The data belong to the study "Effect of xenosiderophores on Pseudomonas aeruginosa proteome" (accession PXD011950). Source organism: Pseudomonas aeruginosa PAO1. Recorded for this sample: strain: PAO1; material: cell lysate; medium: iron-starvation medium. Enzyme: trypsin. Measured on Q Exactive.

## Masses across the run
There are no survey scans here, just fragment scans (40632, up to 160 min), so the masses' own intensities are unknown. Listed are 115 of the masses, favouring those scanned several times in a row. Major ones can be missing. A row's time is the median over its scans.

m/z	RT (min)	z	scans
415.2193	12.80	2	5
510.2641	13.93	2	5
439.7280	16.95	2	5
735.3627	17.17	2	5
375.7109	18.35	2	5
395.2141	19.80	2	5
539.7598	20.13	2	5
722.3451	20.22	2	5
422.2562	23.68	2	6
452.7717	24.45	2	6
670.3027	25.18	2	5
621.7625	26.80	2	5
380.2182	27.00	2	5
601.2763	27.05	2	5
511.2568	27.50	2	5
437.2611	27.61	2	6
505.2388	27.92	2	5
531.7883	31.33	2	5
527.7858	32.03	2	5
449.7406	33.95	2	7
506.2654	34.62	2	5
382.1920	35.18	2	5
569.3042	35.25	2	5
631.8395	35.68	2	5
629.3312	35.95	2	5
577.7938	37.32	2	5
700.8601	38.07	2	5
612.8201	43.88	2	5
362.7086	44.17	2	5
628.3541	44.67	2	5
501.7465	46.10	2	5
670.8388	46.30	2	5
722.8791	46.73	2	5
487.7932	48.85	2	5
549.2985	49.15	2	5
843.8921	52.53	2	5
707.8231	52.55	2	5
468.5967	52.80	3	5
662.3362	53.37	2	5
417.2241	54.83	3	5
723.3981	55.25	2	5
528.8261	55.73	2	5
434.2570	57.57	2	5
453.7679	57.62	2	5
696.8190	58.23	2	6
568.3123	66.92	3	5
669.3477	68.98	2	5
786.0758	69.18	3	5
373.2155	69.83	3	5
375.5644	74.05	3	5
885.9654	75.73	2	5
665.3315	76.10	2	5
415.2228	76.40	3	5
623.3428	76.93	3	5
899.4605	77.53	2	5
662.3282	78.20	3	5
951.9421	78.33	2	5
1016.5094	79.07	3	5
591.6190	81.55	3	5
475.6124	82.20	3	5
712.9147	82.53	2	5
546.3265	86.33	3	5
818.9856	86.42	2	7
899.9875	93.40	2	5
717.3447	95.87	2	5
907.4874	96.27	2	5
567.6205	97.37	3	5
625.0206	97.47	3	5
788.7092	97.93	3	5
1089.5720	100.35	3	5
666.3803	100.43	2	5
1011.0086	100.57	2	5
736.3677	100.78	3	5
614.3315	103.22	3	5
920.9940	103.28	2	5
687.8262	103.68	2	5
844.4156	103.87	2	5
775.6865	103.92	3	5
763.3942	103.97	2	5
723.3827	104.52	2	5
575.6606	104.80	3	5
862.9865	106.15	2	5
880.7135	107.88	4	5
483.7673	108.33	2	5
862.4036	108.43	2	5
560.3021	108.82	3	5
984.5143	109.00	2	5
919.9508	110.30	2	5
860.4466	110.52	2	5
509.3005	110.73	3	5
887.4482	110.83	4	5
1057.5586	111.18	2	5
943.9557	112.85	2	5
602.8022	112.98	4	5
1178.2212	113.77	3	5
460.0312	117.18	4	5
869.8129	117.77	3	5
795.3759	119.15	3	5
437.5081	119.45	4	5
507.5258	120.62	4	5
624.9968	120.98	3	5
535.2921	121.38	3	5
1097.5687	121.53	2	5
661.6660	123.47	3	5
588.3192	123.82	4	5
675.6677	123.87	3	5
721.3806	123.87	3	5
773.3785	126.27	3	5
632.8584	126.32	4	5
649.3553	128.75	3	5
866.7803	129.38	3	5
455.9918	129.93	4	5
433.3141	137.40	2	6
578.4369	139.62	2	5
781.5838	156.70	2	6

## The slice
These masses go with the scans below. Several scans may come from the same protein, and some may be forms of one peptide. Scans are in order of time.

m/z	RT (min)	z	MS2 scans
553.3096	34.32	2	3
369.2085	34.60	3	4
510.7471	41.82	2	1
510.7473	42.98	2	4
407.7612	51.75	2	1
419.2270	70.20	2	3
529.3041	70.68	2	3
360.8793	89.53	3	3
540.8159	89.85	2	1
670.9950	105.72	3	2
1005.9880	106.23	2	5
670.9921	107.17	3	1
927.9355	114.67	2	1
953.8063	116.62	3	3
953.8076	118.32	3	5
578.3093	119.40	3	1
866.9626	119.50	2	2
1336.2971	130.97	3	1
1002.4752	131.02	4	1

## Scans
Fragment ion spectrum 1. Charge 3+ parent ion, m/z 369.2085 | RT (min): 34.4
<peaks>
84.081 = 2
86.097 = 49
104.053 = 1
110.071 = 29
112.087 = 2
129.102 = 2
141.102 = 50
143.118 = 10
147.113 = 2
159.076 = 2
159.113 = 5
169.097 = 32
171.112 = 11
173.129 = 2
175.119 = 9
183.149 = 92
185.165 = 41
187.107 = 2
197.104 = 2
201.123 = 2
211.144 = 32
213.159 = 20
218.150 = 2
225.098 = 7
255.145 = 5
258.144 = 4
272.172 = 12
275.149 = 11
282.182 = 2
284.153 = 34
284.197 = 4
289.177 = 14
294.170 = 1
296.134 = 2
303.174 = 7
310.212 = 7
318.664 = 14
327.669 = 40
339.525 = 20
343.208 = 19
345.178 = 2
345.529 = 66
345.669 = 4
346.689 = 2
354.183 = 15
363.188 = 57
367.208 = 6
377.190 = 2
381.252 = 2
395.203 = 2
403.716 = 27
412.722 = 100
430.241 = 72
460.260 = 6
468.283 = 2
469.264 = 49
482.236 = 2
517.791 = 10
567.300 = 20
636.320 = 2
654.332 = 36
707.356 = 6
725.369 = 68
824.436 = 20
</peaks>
Shortlist:
1. APIVASHSAPR (prob. 99%)
Identified fragments: 86.097: imm. L/I | 110.071: imm. H | 112.087: imm. R-NH3 | 141.102: a2 | 143.118: int VA-CO | 159.076: int AS | 169.097: b2 | 171.112: int VA | 175.119: y1 | 183.149: int PI-CO | 185.165: int IV-CO | 197.104: int SH-CO | 211.144: int PI | 213.159: int IV | 225.098: int SH | 255.145: y2-NH3 | 258.144: int VAS | 272.172: y2 | 275.149: y5-H2O^2 | 282.182: b3 | 284.153: y5^2 | 284.197: int IVA | 296.134: int ASH | 310.212: int PIV | 318.664: y6-H2O^2 | 327.669: y6^2 | 343.208: y3 | 345.529: y10^3 | 354.183: y7-H2O^2 | 363.188: y7^2 | 381.252: b4 | 395.203: int VASH | 403.716: y8-H2O^2 | 412.722: y8^2 | 430.241: y4 | 460.260: y9-H2O^2 | 468.283: int PIVAS | 469.264: y9^2 | 517.791: y10^2 | 567.300: y5 | 636.320: y6-H2O | 654.332: y6 | 707.356: y7-H2O | 725.369: y7 | 824.436: y8

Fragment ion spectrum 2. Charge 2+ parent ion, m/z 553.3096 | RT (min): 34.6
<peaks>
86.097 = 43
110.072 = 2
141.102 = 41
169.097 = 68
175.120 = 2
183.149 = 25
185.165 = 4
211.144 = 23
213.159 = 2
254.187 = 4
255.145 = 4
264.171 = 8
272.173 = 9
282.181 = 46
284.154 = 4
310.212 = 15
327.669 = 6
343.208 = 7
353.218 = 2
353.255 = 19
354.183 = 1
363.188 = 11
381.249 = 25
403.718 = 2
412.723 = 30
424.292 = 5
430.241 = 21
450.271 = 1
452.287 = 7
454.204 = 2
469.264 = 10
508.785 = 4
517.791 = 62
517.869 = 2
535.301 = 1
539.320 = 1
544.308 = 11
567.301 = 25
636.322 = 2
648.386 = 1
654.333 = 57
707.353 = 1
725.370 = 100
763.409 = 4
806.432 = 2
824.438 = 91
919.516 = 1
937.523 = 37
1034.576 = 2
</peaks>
Same neutral mass as scan 1, in a different charge state and at about the same time. Recurring here: that scan's y6, y6^2, y7, y7^2, y8, y8^2, y9^2 and y10^2.
Shortlist:
1. APIVASHSAPR (prob. 99%)
Identified fragments: 86.097: imm. L/I | 110.072: imm. H | 141.102: a2 | 169.097: b2 | 175.120: y1 | 183.149: int PI-CO | 185.165: int IV-CO | 211.144: int PI | 213.159: int IV | 254.187: a3 | 255.145: y2-NH3 | 264.171: b3-H2O | 272.173: y2 | 282.181: b3 | 284.154: y5^2 | 310.212: int PIV | 327.669: y6^2 | 343.208: y3 | 353.255: a4 | 354.183: y7-H2O^2 | 363.188: y7^2 | 381.249: b4 | 403.718: y8-H2O^2 | 412.723: y8^2 | 424.292: a5 | 430.241: y4 | 452.287: b5 | 469.264: y9^2 | 508.785: y10-H2O^2 | 517.791: y10^2 | 539.320: b6 | 544.308: prec-H2O^2 | 567.301: y5 | 636.322: y6-H2O | 654.333: y6 | 707.353: y7-H2O | 725.370: y7 | 763.409: b8 | 806.432: y8-H2O | 824.438: y8 | 919.516: y9-H2O | 937.523: y9 | 1034.576: y10

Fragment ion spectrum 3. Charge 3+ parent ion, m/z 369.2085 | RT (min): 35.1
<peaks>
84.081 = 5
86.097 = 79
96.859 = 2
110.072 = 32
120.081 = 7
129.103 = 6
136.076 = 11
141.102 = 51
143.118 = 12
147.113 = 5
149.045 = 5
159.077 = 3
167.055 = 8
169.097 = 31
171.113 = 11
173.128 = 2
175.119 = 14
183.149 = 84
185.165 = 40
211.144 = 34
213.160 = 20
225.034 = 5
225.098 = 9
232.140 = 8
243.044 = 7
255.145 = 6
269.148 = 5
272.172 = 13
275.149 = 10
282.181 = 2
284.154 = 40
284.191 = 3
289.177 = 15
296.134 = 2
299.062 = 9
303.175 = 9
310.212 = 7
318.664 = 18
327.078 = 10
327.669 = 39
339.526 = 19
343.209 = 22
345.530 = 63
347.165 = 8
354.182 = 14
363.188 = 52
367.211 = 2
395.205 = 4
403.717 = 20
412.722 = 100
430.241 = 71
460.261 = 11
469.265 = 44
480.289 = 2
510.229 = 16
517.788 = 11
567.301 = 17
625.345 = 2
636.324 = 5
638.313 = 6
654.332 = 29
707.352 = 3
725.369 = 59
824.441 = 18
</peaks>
Same precursor as scan 1. Shared peaks include that scan's y6^2, y7, y7^2, y8, y8^2, y9^2, y10^2 and y10^3.
Shortlist:
1. APIVASHSAPR (prob. 99%)
Identified fragments: 86.097: imm. L/I | 110.072: imm. H | 141.102: a2 | 143.118: int VA-CO | 159.077: int AS | 169.097: b2 | 171.113: int VA | 175.119: y1 | 183.149: int PI-CO | 185.165: int IV-CO | 211.144: int PI | 213.160: int IV | 225.098: int SH | 255.145: y2-NH3 | 272.172: y2 | 275.149: y5-H2O^2 | 282.181: b3 | 284.154: y5^2 | 296.134: int ASH | 310.212: int PIV | 318.664: y6-H2O^2 | 327.669: y6^2 | 343.209: y3 | 345.530: y10^3 | 354.182: y7-H2O^2 | 363.188: y7^2 | 395.205: int VASH | 403.717: y8-H2O^2 | 412.722: y8^2 | 430.241: y4 | 460.261: y9-H2O^2 | 469.265: y9^2 | 517.788: y10^2 | 567.301: y5 | 636.324: y6-H2O | 654.332: y6 | 707.352: y7-H2O | 725.369: y7 | 824.441: y8

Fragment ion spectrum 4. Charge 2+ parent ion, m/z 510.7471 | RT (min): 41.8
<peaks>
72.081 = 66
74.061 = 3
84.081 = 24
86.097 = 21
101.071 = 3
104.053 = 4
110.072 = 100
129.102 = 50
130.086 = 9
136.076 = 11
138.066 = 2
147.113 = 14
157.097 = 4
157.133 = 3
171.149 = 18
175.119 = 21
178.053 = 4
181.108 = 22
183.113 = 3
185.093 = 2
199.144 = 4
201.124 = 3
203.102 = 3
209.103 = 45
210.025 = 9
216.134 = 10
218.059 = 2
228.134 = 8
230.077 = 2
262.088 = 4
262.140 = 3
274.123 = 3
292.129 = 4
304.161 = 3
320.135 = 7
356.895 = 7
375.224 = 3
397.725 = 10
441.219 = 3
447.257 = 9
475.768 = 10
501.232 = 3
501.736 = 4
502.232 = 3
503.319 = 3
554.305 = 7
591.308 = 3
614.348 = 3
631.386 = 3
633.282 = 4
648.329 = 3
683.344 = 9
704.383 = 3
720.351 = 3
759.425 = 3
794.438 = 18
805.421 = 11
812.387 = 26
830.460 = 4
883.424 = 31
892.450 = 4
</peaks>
Shortlist:
1. HAEELHER (prob. 99%)
Identified fragments: 86.097: imm. L/I | 110.072: imm. H | 175.119: y1 | 181.108: a2 | 209.103: b2 | 304.161: y2 | 320.135: b3-H2O | 441.219: y3 | 501.736: prec-H2O^2 | 502.232: prec-NH3^2 | 554.305: y4 | 683.344: y5 | 812.387: y6 | 883.424: y7
Probable co-eluting peptide: AGVYQKLDK, 2+, precursor 511.29. Ions: 147.113: y1 | 228.134: b3 | 262.140: y2 | 375.224: y3 | 503.319: y4 | 794.438: y6

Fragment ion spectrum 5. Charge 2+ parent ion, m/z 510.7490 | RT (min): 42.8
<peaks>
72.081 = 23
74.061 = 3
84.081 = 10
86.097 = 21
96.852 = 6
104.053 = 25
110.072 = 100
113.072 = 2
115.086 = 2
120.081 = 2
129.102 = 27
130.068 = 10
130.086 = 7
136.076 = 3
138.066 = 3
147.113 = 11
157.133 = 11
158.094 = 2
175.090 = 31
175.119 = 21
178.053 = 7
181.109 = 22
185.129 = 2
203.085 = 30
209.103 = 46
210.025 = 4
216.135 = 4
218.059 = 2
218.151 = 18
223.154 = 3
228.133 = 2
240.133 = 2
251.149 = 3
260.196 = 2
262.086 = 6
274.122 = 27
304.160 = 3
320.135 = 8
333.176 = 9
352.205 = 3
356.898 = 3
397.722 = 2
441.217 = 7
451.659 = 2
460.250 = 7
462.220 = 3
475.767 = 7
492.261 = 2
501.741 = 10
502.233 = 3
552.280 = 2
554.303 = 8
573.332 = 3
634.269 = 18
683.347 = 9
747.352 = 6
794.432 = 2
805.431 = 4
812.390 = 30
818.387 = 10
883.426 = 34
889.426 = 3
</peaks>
Same precursor as scan 4. The peaks in common include that scan's b2, y1, y2, y3, y4, y5, y6 and y7.
Shortlist:
1. HAEELHER (prob. 99%)
Identified fragments: 86.097: imm. L/I | 110.072: imm. H | 158.094: y1-NH3 | 175.119: y1 | 181.109: a2 | 209.103: b2 | 223.154: int LH-CO | 251.149: int LH | 304.160: y2 | 320.135: b3-H2O | 441.217: y3 | 501.741: prec-H2O^2 | 502.233: prec-NH3^2 | 554.303: y4 | 683.347: y5 | 812.390: y6 | 883.426: y7

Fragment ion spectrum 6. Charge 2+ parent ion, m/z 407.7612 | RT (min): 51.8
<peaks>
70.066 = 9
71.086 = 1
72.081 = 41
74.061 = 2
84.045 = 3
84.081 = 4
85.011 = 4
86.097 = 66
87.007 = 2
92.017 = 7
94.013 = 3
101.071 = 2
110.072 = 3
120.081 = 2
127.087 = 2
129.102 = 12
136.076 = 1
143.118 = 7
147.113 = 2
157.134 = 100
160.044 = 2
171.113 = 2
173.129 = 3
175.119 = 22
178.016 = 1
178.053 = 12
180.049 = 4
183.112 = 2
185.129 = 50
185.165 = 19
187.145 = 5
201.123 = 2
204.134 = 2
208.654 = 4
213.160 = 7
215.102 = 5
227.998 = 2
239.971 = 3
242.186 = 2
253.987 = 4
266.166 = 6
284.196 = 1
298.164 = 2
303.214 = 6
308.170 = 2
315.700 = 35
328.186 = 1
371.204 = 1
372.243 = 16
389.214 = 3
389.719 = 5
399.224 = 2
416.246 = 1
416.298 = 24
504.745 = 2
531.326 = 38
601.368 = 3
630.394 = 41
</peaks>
Shortlist:
1. ALVDIKR (prob. 99%)
Identified fragments: 72.081: imm. V | 84.081: imm. K-NH3 | 86.097: imm. L/I | 157.134: a2 | 175.119: y1 | 185.129: b2 | 185.165: int LV-CO | 213.160: int LV | 215.102: int VD | 242.186: int IK | 266.166: y4^2 | 284.196: b3 | 303.214: y2 | 315.700: y5^2 | 328.186: int LVD | 372.243: y6^2 | 399.224: b4 | 416.298: y3 | 531.326: y4 | 630.394: y5

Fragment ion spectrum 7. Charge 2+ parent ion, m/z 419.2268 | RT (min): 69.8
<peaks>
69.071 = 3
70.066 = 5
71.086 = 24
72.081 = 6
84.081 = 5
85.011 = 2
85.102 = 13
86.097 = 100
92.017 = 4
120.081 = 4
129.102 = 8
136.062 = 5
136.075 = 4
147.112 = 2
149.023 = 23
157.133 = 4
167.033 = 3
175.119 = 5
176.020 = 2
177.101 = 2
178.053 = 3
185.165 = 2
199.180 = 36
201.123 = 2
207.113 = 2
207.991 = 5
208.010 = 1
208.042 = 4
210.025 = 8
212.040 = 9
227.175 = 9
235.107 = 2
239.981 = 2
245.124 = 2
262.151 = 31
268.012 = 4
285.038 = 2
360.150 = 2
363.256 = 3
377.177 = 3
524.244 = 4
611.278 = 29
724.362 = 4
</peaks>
Shortlist:
1. ILSFDSR (prob. 99%)
Identified fragments: 86.097: imm. L/I | 120.081: imm. F | 175.119: y1 | 199.180: a2 | 201.123: int LS | 207.113: int SF-CO | 227.175: b2 | 235.107: int SF | 245.124: y2-NH3 | 262.151: y2 | 360.150: y3-NH3 | 377.177: y3 | 524.244: y4 | 611.278: y5 | 724.362: y6

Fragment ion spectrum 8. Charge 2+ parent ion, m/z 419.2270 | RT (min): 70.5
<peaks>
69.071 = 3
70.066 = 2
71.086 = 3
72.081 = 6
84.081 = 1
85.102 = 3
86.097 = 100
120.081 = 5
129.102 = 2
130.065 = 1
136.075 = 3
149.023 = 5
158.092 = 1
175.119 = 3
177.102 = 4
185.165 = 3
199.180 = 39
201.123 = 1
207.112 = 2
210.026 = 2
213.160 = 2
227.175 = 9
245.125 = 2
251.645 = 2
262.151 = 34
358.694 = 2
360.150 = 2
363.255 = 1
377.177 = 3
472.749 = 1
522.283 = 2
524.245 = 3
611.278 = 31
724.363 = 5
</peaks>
The same precursor as scan 7. Recurring here: that scan's b2, y1, y2, y3, y4, y5 and y6.
Shortlist:
1. ILSFDSR (prob. 99%)
Identified fragments: 86.097: imm. L/I | 120.081: imm. F | 158.092: y1-NH3 | 175.119: y1 | 199.180: a2 | 201.123: int LS | 227.175: b2 | 245.125: y2-NH3 | 262.151: y2 | 360.150: y3-NH3 | 377.177: y3 | 524.245: y4 | 611.278: y5 | 724.363: y6

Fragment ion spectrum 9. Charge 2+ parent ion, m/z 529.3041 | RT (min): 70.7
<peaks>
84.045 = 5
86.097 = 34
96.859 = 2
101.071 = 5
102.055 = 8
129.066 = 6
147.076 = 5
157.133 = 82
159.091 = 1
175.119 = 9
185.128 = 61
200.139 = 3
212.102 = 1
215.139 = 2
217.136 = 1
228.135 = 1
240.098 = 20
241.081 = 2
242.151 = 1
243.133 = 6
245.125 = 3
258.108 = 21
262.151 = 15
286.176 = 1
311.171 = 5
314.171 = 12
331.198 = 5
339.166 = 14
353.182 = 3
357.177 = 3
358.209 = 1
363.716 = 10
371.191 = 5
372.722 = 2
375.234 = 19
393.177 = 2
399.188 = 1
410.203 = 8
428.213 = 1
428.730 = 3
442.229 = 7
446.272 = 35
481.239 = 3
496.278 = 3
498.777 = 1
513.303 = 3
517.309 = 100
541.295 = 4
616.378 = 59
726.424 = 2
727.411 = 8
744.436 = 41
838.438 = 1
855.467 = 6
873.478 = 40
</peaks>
Shortlist:
1. ALEQVAALSR (prob. 99%)
Identified fragments: 84.045: imm. E-H2O | 86.097: imm. L/I | 101.071: imm. Q | 102.055: imm. E | 157.133: a2 | 175.119: y1 | 185.128: b2 | 200.139: int QV-CO | 215.139: int LE-CO | 228.135: int QV | 240.098: int EQ-H2O | 242.151: int VAA | 243.133: int LE | 245.125: y2-NH3 | 258.108: int EQ | 262.151: y2 | 286.176: a3 | 314.171: b3 | 339.166: int EQV-H2O | 353.182: int LEQ-H2O | 357.177: int EQV | 358.209: y3-NH3 | 363.716: y7-H2O^2 | 371.191: int LEQ | 372.722: y7^2 | 375.234: y3 | 428.213: int EQVA | 428.730: y8-NH3^2 | 442.229: b4 | 446.272: y4 | 513.303: a5 | 517.309: y5 | 541.295: b5 | 616.378: y6 | 726.424: y7-H2O | 727.411: y7-NH3 | 744.436: y7 | 855.467: y8-H2O | 873.478: y8

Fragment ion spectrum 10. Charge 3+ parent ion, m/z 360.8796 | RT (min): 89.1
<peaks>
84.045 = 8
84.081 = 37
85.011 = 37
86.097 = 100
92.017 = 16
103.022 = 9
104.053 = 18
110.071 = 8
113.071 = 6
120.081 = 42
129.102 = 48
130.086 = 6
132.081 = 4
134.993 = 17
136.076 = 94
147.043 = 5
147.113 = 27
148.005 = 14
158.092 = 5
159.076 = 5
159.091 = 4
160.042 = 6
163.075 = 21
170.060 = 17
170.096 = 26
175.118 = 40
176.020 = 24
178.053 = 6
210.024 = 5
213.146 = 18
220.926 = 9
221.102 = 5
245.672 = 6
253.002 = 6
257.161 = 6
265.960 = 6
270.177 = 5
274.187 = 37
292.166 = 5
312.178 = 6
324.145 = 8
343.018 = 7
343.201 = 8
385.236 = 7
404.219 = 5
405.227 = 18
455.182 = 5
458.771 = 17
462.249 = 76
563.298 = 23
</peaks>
Shortlist:
1. YKILTGMVR (prob. 99%)
Identified fragments: 84.081: imm. K-NH3 | 86.097: imm. L/I | 104.053: imm. M | 136.076: imm. Y | 158.092: y1-NH3 | 159.076: int TG | 175.118: y1 | 257.161: y2-NH3 | 274.187: y2 | 292.166: b2 | 404.219: b7^2 | 405.227: y3 | 462.249: y4 | 563.298: y5

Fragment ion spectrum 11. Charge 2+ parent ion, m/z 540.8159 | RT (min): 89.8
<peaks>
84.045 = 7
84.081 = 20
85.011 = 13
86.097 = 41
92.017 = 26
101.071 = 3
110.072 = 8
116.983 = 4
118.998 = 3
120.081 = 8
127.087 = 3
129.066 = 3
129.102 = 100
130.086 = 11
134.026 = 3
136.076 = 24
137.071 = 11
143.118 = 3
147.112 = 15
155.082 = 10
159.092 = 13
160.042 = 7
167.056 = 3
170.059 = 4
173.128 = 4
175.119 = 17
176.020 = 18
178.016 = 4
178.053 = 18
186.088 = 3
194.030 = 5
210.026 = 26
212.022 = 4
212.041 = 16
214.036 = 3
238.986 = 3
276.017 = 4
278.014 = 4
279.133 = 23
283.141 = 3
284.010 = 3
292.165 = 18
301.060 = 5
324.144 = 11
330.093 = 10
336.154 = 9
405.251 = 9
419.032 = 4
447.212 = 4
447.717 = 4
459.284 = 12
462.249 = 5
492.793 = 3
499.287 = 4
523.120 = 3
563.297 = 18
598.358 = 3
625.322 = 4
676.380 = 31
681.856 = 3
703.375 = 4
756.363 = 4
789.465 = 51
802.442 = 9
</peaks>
The same neutral mass as scan 10, at another charge. Recurring here: that scan's b2, y1, y4 and y5.
Shortlist:
1. YKILTGMVR (prob. 99%)
Identified fragments: 84.081: imm. K-NH3 | 86.097: imm. L/I | 136.076: imm. Y | 175.119: y1 | 292.165: b2 | 405.251: b3 | 459.284: y8^2 | 462.249: y4 | 563.297: y5 | 676.380: y6 | 789.465: y7

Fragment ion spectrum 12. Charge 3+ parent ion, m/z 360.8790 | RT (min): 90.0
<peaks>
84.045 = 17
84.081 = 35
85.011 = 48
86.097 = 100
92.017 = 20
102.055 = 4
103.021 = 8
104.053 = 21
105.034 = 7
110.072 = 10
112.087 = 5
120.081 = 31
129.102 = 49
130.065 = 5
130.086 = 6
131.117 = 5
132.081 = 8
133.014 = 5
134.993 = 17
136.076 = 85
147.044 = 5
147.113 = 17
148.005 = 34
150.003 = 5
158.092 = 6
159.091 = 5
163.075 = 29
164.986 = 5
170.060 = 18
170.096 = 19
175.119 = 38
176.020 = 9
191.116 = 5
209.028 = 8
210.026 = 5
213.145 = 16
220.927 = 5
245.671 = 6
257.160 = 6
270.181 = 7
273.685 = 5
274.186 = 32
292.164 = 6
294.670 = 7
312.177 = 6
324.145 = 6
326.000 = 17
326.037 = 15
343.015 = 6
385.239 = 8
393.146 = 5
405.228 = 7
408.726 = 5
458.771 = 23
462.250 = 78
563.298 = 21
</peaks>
Same precursor as scan 10. Recurring here: scan 10's b2, y1, y2, y3, y4 and y5.
Shortlist:
1. YKILTGMVR (prob. 99%)
Identified fragments: 84.081: imm. K-NH3 | 86.097: imm. L/I | 104.053: imm. M | 112.087: imm. R-NH3 | 136.076: imm. Y | 158.092: y1-NH3 | 175.119: y1 | 257.160: y2-NH3 | 274.186: y2 | 292.164: b2 | 405.228: y3 | 462.250: y4 | 563.298: y5

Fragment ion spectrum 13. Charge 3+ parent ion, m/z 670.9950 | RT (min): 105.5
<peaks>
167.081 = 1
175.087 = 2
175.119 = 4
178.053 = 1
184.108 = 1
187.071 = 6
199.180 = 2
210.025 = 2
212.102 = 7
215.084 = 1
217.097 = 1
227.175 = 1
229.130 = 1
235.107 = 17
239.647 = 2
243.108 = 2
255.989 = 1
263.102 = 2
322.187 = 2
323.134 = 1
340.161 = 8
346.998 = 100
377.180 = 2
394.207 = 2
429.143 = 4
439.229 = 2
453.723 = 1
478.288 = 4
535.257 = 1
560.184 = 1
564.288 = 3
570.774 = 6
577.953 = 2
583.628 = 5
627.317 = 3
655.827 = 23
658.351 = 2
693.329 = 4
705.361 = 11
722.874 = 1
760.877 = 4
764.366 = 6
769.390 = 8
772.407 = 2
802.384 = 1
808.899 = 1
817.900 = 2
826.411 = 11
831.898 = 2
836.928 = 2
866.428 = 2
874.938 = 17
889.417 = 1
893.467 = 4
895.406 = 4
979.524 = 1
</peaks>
Shortlist:
1. DFPNQVGIAYSPEDFRR (prob. 99%)
Identified fragments: 175.119: y1 | 235.107: a2 | 239.647: y3^2 | 263.102: b2 | 340.161: int PNQ | 439.229: int PNQV | 453.723: y7^2 | 478.288: y3 | 535.257: y8^2 | 570.774: y9^2 | 583.628: y15^3 | 627.317: y10^2 | 655.827: y11^2 | 705.361: y12^2 | 760.877: y13-NH3^2 | 769.390: y13^2 | 802.384: y6-NH3 | 817.900: y14-NH3^2 | 826.411: y14^2 | 866.428: y15-NH3^2 | 874.938: y15^2 | 889.417: y7-NH3

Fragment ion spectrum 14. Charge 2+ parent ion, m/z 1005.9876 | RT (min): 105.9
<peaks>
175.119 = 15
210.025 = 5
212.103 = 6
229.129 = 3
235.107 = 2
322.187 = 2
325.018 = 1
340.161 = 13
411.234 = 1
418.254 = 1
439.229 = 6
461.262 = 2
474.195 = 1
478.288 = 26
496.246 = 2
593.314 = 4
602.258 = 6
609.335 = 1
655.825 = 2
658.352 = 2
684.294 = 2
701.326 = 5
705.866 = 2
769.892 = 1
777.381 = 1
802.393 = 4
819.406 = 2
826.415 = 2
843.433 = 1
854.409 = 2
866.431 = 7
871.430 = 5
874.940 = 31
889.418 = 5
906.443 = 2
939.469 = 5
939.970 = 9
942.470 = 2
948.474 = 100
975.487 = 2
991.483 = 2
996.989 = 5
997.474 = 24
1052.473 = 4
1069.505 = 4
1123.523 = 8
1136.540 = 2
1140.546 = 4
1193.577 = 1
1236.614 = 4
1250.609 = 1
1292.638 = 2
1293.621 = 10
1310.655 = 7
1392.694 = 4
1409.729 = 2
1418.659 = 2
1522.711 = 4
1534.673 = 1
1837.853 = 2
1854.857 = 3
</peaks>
The same neutral mass as scan 13, at another charge and at about the same time. Shared peaks include that scan's y1, y3, y11^2, y14^2 and y15^2.
Shortlist:
1. DFPNQVGIAYSPEDFRR (prob. 99%)
Identified fragments: 175.119: y1 | 212.103: int PN | 235.107: a2 | 340.161: int PNQ | 439.229: int PNQV | 461.262: y3-NH3 | 474.195: b4 | 478.288: y3 | 593.314: y4 | 602.258: b5 | 609.335: int PNQVGI | 655.825: y11^2 | 684.294: b6-NH3 | 701.326: b6 | 802.393: y6-NH3 | 819.406: y6 | 826.415: y14^2 | 843.433: a8 | 854.409: b8-NH3 | 866.431: y15-NH3^2 | 871.430: b8 | 874.940: y15^2 | 889.418: y7-NH3 | 906.443: y7 | 939.469: y16-H2O^2 | 939.970: y16-NH3^2 | 942.470: b9 | 948.474: y16^2 | 996.989: prec-H2O^2 | 997.474: prec-NH3^2 | 1052.473: y8-NH3 | 1069.505: y8 | 1123.523: y9-NH3 | 1140.546: y9 | 1236.614: y10-NH3 | 1292.638: y11-H2O | 1293.621: y11-NH3 | 1310.655: y11 | 1392.694: y12-NH3 | 1409.729: y12 | 1418.659: b13

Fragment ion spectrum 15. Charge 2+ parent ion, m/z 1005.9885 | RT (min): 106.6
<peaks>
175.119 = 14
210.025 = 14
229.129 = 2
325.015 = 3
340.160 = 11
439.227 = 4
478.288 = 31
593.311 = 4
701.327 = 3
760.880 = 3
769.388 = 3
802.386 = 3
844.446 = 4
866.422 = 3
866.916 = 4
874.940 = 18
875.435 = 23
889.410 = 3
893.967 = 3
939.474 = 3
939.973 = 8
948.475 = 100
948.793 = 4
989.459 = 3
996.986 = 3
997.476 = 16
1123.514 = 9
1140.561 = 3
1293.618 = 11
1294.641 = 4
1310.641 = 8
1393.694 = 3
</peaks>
The same neutral mass as scan 13, in a different charge state. Shared peaks include that scan's y1, y3, y13^2 and y15^2.
Shortlist:
1. DFPNQVGIAYSPEDFRR (prob. 99%)
Identified fragments: 175.119: y1 | 340.160: int PNQ | 439.227: int PNQV | 478.288: y3 | 593.311: y4 | 701.327: b6 | 760.880: y13-NH3^2 | 769.388: y13^2 | 802.386: y6-NH3 | 866.422: y15-NH3^2 | 866.916: y15-NH3^2 isotope | 874.940: y15^2 | 875.435: y15^2 isotope | 889.410: y7-NH3 | 939.474: y16-H2O^2 | 939.973: y16-NH3^2 | 948.475: y16^2 | 996.986: prec-H2O^2 | 997.476: prec-NH3^2 | 1123.514: y9-NH3 | 1140.561: y9 | 1293.618: y11-NH3 | 1310.641: y11

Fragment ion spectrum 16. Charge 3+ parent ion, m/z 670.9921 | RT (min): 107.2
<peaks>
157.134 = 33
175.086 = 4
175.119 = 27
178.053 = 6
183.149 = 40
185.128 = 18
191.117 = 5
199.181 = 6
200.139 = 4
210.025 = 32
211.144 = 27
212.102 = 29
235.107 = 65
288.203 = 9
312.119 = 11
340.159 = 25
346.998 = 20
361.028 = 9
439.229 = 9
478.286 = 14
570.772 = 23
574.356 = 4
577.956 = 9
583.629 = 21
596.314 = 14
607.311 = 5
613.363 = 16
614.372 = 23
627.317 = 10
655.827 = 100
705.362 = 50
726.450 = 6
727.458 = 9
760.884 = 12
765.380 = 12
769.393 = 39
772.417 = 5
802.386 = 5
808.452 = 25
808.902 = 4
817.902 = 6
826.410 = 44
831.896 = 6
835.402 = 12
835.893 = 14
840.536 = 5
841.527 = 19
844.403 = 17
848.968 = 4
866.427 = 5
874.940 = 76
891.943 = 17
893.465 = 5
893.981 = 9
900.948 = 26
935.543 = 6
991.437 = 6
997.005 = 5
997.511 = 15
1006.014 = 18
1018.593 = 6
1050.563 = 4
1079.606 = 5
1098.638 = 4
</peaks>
Same neutral mass as scan 14, at another charge. Recurring here: scan 14's y1, y3, y11^2, y14^2 and y15^2.
Shortlist:
1. DFPNQVGIAYSPEDFRR (prob. 99%)
Identified fragments: 157.134: int IA-CO | 175.119: y1 | 185.128: int IA | 212.102: int PN | 235.107: a2 | 340.159: int PNQ | 439.229: int PNQV | 478.286: y3 | 570.772: y9^2 | 583.629: y15^3 | 627.317: y10^2 | 655.827: y11^2 | 705.362: y12^2 | 760.884: y13-NH3^2 | 769.393: y13^2 | 802.386: y6-NH3 | 817.902: y14-NH3^2 | 826.410: y14^2 | 866.427: y15-NH3^2 | 874.940: y15^2

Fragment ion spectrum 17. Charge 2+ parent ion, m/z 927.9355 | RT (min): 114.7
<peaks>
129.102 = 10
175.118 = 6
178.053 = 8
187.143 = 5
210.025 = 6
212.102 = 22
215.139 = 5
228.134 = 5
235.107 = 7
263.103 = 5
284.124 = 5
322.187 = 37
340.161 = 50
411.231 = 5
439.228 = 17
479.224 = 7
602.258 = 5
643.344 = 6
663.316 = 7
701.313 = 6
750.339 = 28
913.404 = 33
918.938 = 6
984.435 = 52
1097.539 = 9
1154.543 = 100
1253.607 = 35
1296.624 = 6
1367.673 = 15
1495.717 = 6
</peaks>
Compared with scan 14, the neutral mass is about 156.10 Da lighter. Recurring here: that scan's b5, b6 and y1. Shifted by that mass: that scan's y3 to 322.187 (y2 here), y6 to 663.316 (y5 here), y7 to 750.339 (y6 here), y8 to 913.404 (y7 here), y9 to 984.435 (y8 here).
Shortlist:
1. DFPNQVGIAYSPEDFR (prob. 99%)
Identified fragments: 175.118: y1 | 212.102: int PN | 228.134: int QV | 235.107: a2 | 263.103: b2 | 322.187: y2 | 340.161: int PNQ | 439.228: int PNQV | 602.258: b5 | 663.316: y5 | 701.313: b6 | 750.339: y6 | 913.404: y7 | 918.938: prec-H2O^2 | 984.435: y8 | 1097.539: y9 | 1154.543: y10 | 1253.607: y11 | 1495.717: y13

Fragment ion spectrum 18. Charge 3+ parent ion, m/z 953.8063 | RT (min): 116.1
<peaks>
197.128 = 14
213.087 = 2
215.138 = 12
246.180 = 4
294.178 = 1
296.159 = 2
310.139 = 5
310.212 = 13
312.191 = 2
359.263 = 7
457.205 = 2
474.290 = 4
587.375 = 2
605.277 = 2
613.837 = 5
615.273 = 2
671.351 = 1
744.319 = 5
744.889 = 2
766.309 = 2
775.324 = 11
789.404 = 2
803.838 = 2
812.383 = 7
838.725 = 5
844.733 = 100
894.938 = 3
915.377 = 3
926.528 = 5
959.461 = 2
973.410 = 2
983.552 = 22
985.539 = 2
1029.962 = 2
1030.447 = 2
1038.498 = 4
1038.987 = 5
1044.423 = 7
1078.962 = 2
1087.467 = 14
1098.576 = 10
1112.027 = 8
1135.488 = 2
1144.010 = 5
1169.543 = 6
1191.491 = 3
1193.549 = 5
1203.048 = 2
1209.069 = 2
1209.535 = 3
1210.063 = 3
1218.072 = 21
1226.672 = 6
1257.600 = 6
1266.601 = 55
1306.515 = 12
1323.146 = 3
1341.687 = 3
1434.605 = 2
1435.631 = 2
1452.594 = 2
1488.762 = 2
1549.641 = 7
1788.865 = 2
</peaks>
Shortlist:
1. ITIPPDFGTEGNEFDKDGPNQLDLVK (prob. 99%)
Identified fragments: 197.128: b2-H2O | 213.087: int PD | 215.138: b2 | 246.180: y2 | 294.178: int TIP-H2O | 310.139: int PPD | 310.212: b3-H2O | 312.191: int TIP | 359.263: y3 | 457.205: int PPDF | 474.290: y4 | 587.375: y5 | 613.837: y11^2 | 615.273: int PPDFGT | 671.351: y12^2 | 744.889: y13^2 | 844.733: y23^3 | 894.938: y16^2 | 926.528: y8 | 959.461: y17^2 | 983.552: y9 | 1038.498: y19^2 | 1098.576: y10 | 1112.027: y20^2 | 1169.543: y21^2 | 1193.549: b22^2 | 1209.069: y22-H2O^2 | 1218.072: y22^2 | 1226.672: y11 | 1257.600: y23-H2O^2 | 1266.601: y23^2 | 1323.146: y24^2 | 1341.687: y12 | 1488.762: y13 | 1788.865: y16

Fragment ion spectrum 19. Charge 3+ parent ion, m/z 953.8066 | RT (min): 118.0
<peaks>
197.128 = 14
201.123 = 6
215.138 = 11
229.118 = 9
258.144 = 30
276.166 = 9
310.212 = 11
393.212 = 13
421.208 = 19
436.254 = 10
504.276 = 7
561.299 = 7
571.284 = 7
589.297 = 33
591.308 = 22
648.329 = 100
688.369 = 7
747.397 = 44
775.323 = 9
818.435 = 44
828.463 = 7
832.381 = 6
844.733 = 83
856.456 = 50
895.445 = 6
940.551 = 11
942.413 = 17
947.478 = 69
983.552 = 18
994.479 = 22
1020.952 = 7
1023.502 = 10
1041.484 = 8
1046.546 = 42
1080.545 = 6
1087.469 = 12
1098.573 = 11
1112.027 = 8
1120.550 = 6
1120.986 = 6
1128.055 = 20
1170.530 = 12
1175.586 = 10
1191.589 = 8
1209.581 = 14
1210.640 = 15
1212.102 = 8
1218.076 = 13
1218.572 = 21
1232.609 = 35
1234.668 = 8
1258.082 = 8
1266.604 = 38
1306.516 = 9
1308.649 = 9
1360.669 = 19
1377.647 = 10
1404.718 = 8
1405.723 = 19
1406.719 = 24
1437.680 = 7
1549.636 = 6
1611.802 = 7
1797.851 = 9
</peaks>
Same precursor as scan 18, but 2 min later. Shared peaks include that scan's b2, y9, y10, y20^2, y22^2, y23^2 and y23^3.
Shortlist:
1. ITIPPDFGTEGNEFDKDGPNQLDLVK (prob. 60%)
Identified fragments: 197.128: b2-H2O | 215.138: b2 | 310.212: b3-H2O | 844.733: y23^3 | 983.552: y9 | 1098.573: y10 | 1112.027: y20^2 | 1209.581: y22-NH3^2 | 1218.076: y22^2 | 1218.572: y22^2 isotope | 1258.082: y23-NH3^2 | 1266.604: y23^2

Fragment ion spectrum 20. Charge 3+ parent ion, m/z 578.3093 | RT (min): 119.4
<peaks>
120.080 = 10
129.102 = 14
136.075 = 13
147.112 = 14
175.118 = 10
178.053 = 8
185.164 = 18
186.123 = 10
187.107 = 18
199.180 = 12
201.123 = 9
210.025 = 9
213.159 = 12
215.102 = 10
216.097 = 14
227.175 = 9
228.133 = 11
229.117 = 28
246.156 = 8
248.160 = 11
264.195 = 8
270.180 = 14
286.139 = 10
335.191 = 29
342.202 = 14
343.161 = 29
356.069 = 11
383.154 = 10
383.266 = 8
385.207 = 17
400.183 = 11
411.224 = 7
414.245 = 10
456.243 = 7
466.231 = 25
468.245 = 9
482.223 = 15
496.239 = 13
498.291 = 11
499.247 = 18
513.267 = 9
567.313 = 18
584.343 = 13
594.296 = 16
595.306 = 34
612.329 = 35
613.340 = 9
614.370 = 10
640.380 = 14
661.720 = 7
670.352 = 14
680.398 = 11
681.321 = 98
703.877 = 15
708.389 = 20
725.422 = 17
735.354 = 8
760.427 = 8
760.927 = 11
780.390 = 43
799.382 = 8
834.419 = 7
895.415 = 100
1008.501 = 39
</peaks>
Shortlist:
1. LNDLGVIIDVSQMSTK (prob. 99%)
Identified fragments: 129.102: y1-H2O | 147.112: y1 | 185.164: int VI-CO | 187.107: int VS | 199.180: int II-CO | 201.123: int DL-CO | 213.159: int VI | 215.102: int DV | 216.097: int SQ | 227.175: int II | 228.133: b2 | 229.117: int DL | 248.160: y2 | 270.180: int LGV | 286.139: int DLG | 335.191: y3 | 342.202: int IID | 343.161: b3 | 383.266: int LGVI | 385.207: int DLGV | 400.183: int NDLG | 456.243: b4 | 466.231: y4 | 496.239: b5-NH3 | 513.267: b5 | 584.343: a6 | 594.296: y5 | 595.306: b6-NH3 | 612.329: b6 | 681.321: y6 | 708.389: b7-NH3 | 725.422: b7 | 780.390: y7 | 895.415: y8 | 1008.501: y9

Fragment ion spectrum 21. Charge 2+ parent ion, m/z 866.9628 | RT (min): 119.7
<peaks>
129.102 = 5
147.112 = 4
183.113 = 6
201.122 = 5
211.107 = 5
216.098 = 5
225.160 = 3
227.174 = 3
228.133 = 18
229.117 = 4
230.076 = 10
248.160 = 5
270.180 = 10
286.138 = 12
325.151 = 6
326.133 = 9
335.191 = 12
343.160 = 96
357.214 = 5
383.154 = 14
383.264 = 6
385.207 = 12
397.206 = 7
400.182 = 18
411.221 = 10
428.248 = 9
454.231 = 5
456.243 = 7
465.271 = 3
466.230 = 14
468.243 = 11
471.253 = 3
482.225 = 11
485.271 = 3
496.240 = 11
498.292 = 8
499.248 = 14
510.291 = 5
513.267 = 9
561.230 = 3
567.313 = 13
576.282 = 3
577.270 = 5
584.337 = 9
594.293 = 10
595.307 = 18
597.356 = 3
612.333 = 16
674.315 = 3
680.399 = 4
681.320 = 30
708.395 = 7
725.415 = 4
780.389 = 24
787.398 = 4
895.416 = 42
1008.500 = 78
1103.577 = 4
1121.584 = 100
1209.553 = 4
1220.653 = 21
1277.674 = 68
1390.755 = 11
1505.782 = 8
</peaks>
Same neutral mass as scan 20, in a different charge state and at about the same time. The peaks in common include that scan's y2, y3, y4, y5, y6, y7, y8 and y9.
Shortlist:
1. LNDLGVIIDVSQMSTK (prob. 99%)
Identified fragments: 129.102: y1-H2O | 147.112: y1 | 201.122: int DL-CO | 211.107: b2-NH3 | 216.098: int SQ | 227.174: int II | 228.133: b2 | 229.117: int DL | 230.076: int ND | 248.160: y2 | 270.180: int LGV | 286.138: int DLG | 325.151: b3-H2O | 326.133: b3-NH3 | 335.191: y3 | 343.160: b3 | 383.264: int LGVI | 385.207: int DLGV | 400.182: int NDLG | 428.248: a4 | 456.243: b4 | 466.230: y4 | 485.271: a5 | 496.240: b5-NH3 | 513.267: b5 | 576.282: y5-H2O | 584.337: a6 | 594.293: y5 | 595.307: b6-NH3 | 612.333: b6 | 681.320: y6 | 708.395: b7-NH3 | 725.415: b7 | 780.389: y7 | 895.416: y8 | 1008.500: y9 | 1103.577: y10-H2O | 1121.584: y10 | 1220.653: y11 | 1277.674: y12 | 1390.755: y13 | 1505.782: y14

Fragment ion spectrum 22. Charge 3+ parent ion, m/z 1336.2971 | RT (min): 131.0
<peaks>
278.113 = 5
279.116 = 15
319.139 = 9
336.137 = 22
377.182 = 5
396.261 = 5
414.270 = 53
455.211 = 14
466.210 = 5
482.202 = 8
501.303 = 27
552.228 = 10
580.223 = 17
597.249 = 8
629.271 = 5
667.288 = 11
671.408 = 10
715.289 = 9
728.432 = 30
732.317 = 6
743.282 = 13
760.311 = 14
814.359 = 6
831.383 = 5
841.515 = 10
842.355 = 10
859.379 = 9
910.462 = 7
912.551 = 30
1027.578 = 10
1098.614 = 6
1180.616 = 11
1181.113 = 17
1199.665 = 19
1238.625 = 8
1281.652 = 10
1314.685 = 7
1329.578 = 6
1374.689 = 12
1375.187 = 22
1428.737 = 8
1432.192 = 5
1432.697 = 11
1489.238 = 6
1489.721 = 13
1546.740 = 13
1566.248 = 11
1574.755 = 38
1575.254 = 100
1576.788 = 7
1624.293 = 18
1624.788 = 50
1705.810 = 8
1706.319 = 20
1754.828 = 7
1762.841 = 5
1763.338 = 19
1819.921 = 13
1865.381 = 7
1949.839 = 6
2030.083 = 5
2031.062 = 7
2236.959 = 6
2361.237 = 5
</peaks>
Shortlist:
1. MFGFNYVGNNDWSDSSRPLPFFNDTADALGGLSPLGK (prob. 99%)
Identified fragments: 278.113: int NY | 279.116: b2 | 319.139: int GFN | 336.137: b3 | 377.182: int NYV | 396.261: y4-H2O | 414.270: y4 | 466.210: int FGFN | 482.202: int GFNY | 501.303: y5 | 580.223: b5-NH3 | 597.249: b5 | 671.408: y7 | 728.432: y8 | 732.317: a6 | 743.282: b6-NH3 | 760.311: b6 | 831.383: a7 | 841.515: y9 | 842.355: b7-NH3 | 859.379: b7 | 910.462: y18^2 | 912.551: y10 | 1027.578: y11 | 1098.614: y12 | 1180.616: y23^2 | 1181.113: y23^2 isotope | 1199.665: y13 | 1281.652: y25^2 | 1314.685: y14 | 1374.689: y26^2 | 1375.187: y26^2 isotope | 1428.737: y15 | 1432.192: y27^2 | 1432.697: y27^2 isotope | 1566.248: y30-NH3^2 | 1574.755: y30^2 | 1575.254: y30^2 isotope | 1624.293: y31^2 | 1624.788: y31^2 isotope | 1705.810: y32^2 | 1706.319: y32^2 isotope | 1762.841: y33^2 | 1763.338: y33^2 isotope | 1819.921: y18

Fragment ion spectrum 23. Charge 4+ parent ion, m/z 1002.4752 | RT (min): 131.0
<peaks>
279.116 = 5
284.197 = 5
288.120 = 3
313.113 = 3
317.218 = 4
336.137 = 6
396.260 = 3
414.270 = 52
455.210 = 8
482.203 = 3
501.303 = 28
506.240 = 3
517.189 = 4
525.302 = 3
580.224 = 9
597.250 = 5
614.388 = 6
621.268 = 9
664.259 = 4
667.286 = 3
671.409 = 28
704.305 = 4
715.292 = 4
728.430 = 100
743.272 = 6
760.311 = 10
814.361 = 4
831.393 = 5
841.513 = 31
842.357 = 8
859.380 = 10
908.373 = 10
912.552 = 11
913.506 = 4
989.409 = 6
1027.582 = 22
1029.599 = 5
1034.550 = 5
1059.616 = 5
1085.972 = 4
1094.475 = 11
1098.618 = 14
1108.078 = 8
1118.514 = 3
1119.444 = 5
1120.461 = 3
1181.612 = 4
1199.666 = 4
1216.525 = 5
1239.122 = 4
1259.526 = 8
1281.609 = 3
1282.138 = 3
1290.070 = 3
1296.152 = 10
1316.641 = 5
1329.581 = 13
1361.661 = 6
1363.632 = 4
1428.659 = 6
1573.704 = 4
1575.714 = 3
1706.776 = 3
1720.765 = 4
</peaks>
The same neutral mass as scan 22, in a different charge state and at about the same time. Shared peaks include scan 22's y5, y7, y8, y9, y10, y11, y12 and y13.
Shortlist:
1. MFGFNYVGNNDWSDSSRPLPFFNDTADALGGLSPLGK (prob. 99%)
Identified fragments: 279.116: b2 | 288.120: int DTA | 317.218: y3 | 336.137: b3 | 396.260: y4-H2O | 414.270: y4 | 482.203: int GFNY | 501.303: y5 | 506.240: int PFFN | 580.224: b5-NH3 | 597.250: b5 | 614.388: y6 | 621.268: int PFFND | 671.409: y7 | 728.430: y8 | 760.311: b6 | 841.513: y9 | 842.357: b7-NH3 | 859.380: b7 | 912.552: y10 | 989.409: b17^2 | 1027.582: y11 | 1085.972: b19-NH3^2 | 1094.475: b19^2 | 1098.618: y12 | 1199.666: y13 | 1259.526: b11 | 1290.070: b22^2

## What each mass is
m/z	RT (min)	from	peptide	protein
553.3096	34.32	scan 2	APIVASHSAPR	Probable dipeptidase (Q9I187)
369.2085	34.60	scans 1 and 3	APIVASHSAPR	Probable dipeptidase (Q9I187)
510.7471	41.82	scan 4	HAEELHER	Probable dipeptidase (Q9I187)
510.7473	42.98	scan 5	HAEELHER	Probable dipeptidase (Q9I187)
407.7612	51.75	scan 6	ALVDIKR	Probable dipeptidase (Q9I187)
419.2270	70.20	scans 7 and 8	ILSFDSR	Probable dipeptidase (Q9I187)
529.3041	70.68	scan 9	ALEQVAALSR	Probable dipeptidase (Q9I187)
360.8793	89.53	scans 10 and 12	YKILTGMVR	Probable dipeptidase (Q9I187)
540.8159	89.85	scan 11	YKILTGMVR	Probable dipeptidase (Q9I187)
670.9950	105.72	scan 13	DFPNQVGIAYSPEDFRR	Probable dipeptidase (Q9I187)
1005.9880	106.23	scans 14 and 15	DFPNQVGIAYSPEDFRR	Probable dipeptidase (Q9I187)
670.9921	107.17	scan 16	DFPNQVGIAYSPEDFRR	Probable dipeptidase (Q9I187)
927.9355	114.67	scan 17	DFPNQVGIAYSPEDFR	Probable dipeptidase (Q9I187)
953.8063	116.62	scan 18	ITIPPDFGTEGNEFDKDGPNQLDLVK	Probable dipeptidase (Q9I187)
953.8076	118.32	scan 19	ITIPPDFGTEGNEFDKDGPNQLDLVK (uncertain)	Probable dipeptidase (Q9I187), if the peptide is right
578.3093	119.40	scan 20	LNDLGVIIDVSQMSTK	Probable dipeptidase (Q9I187)
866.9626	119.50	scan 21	LNDLGVIIDVSQMSTK	Probable dipeptidase (Q9I187)
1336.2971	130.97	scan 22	MFGFNYVGNNDWSDSSRPLPFFNDTADALGGLSPLGK	Probable dipeptidase (Q9I187)
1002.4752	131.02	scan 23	MFGFNYVGNNDWSDSSRPLPFFNDTADALGGLSPLGK	Probable dipeptidase (Q9I187)

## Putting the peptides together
- Scans 1, 2, 3, 4, 5, 6, 7, 8, 9, 10, 11, 12, 13, 14, 15, 16, 17, 18, 20, 21, 22 and 23: 11 peptides of Probable dipeptidase (PA2393, Q9I187). These scans cover residues 45-85, 130-155, 191-227 and 233-276 of its 448 residues. Scan 19 may belong here too.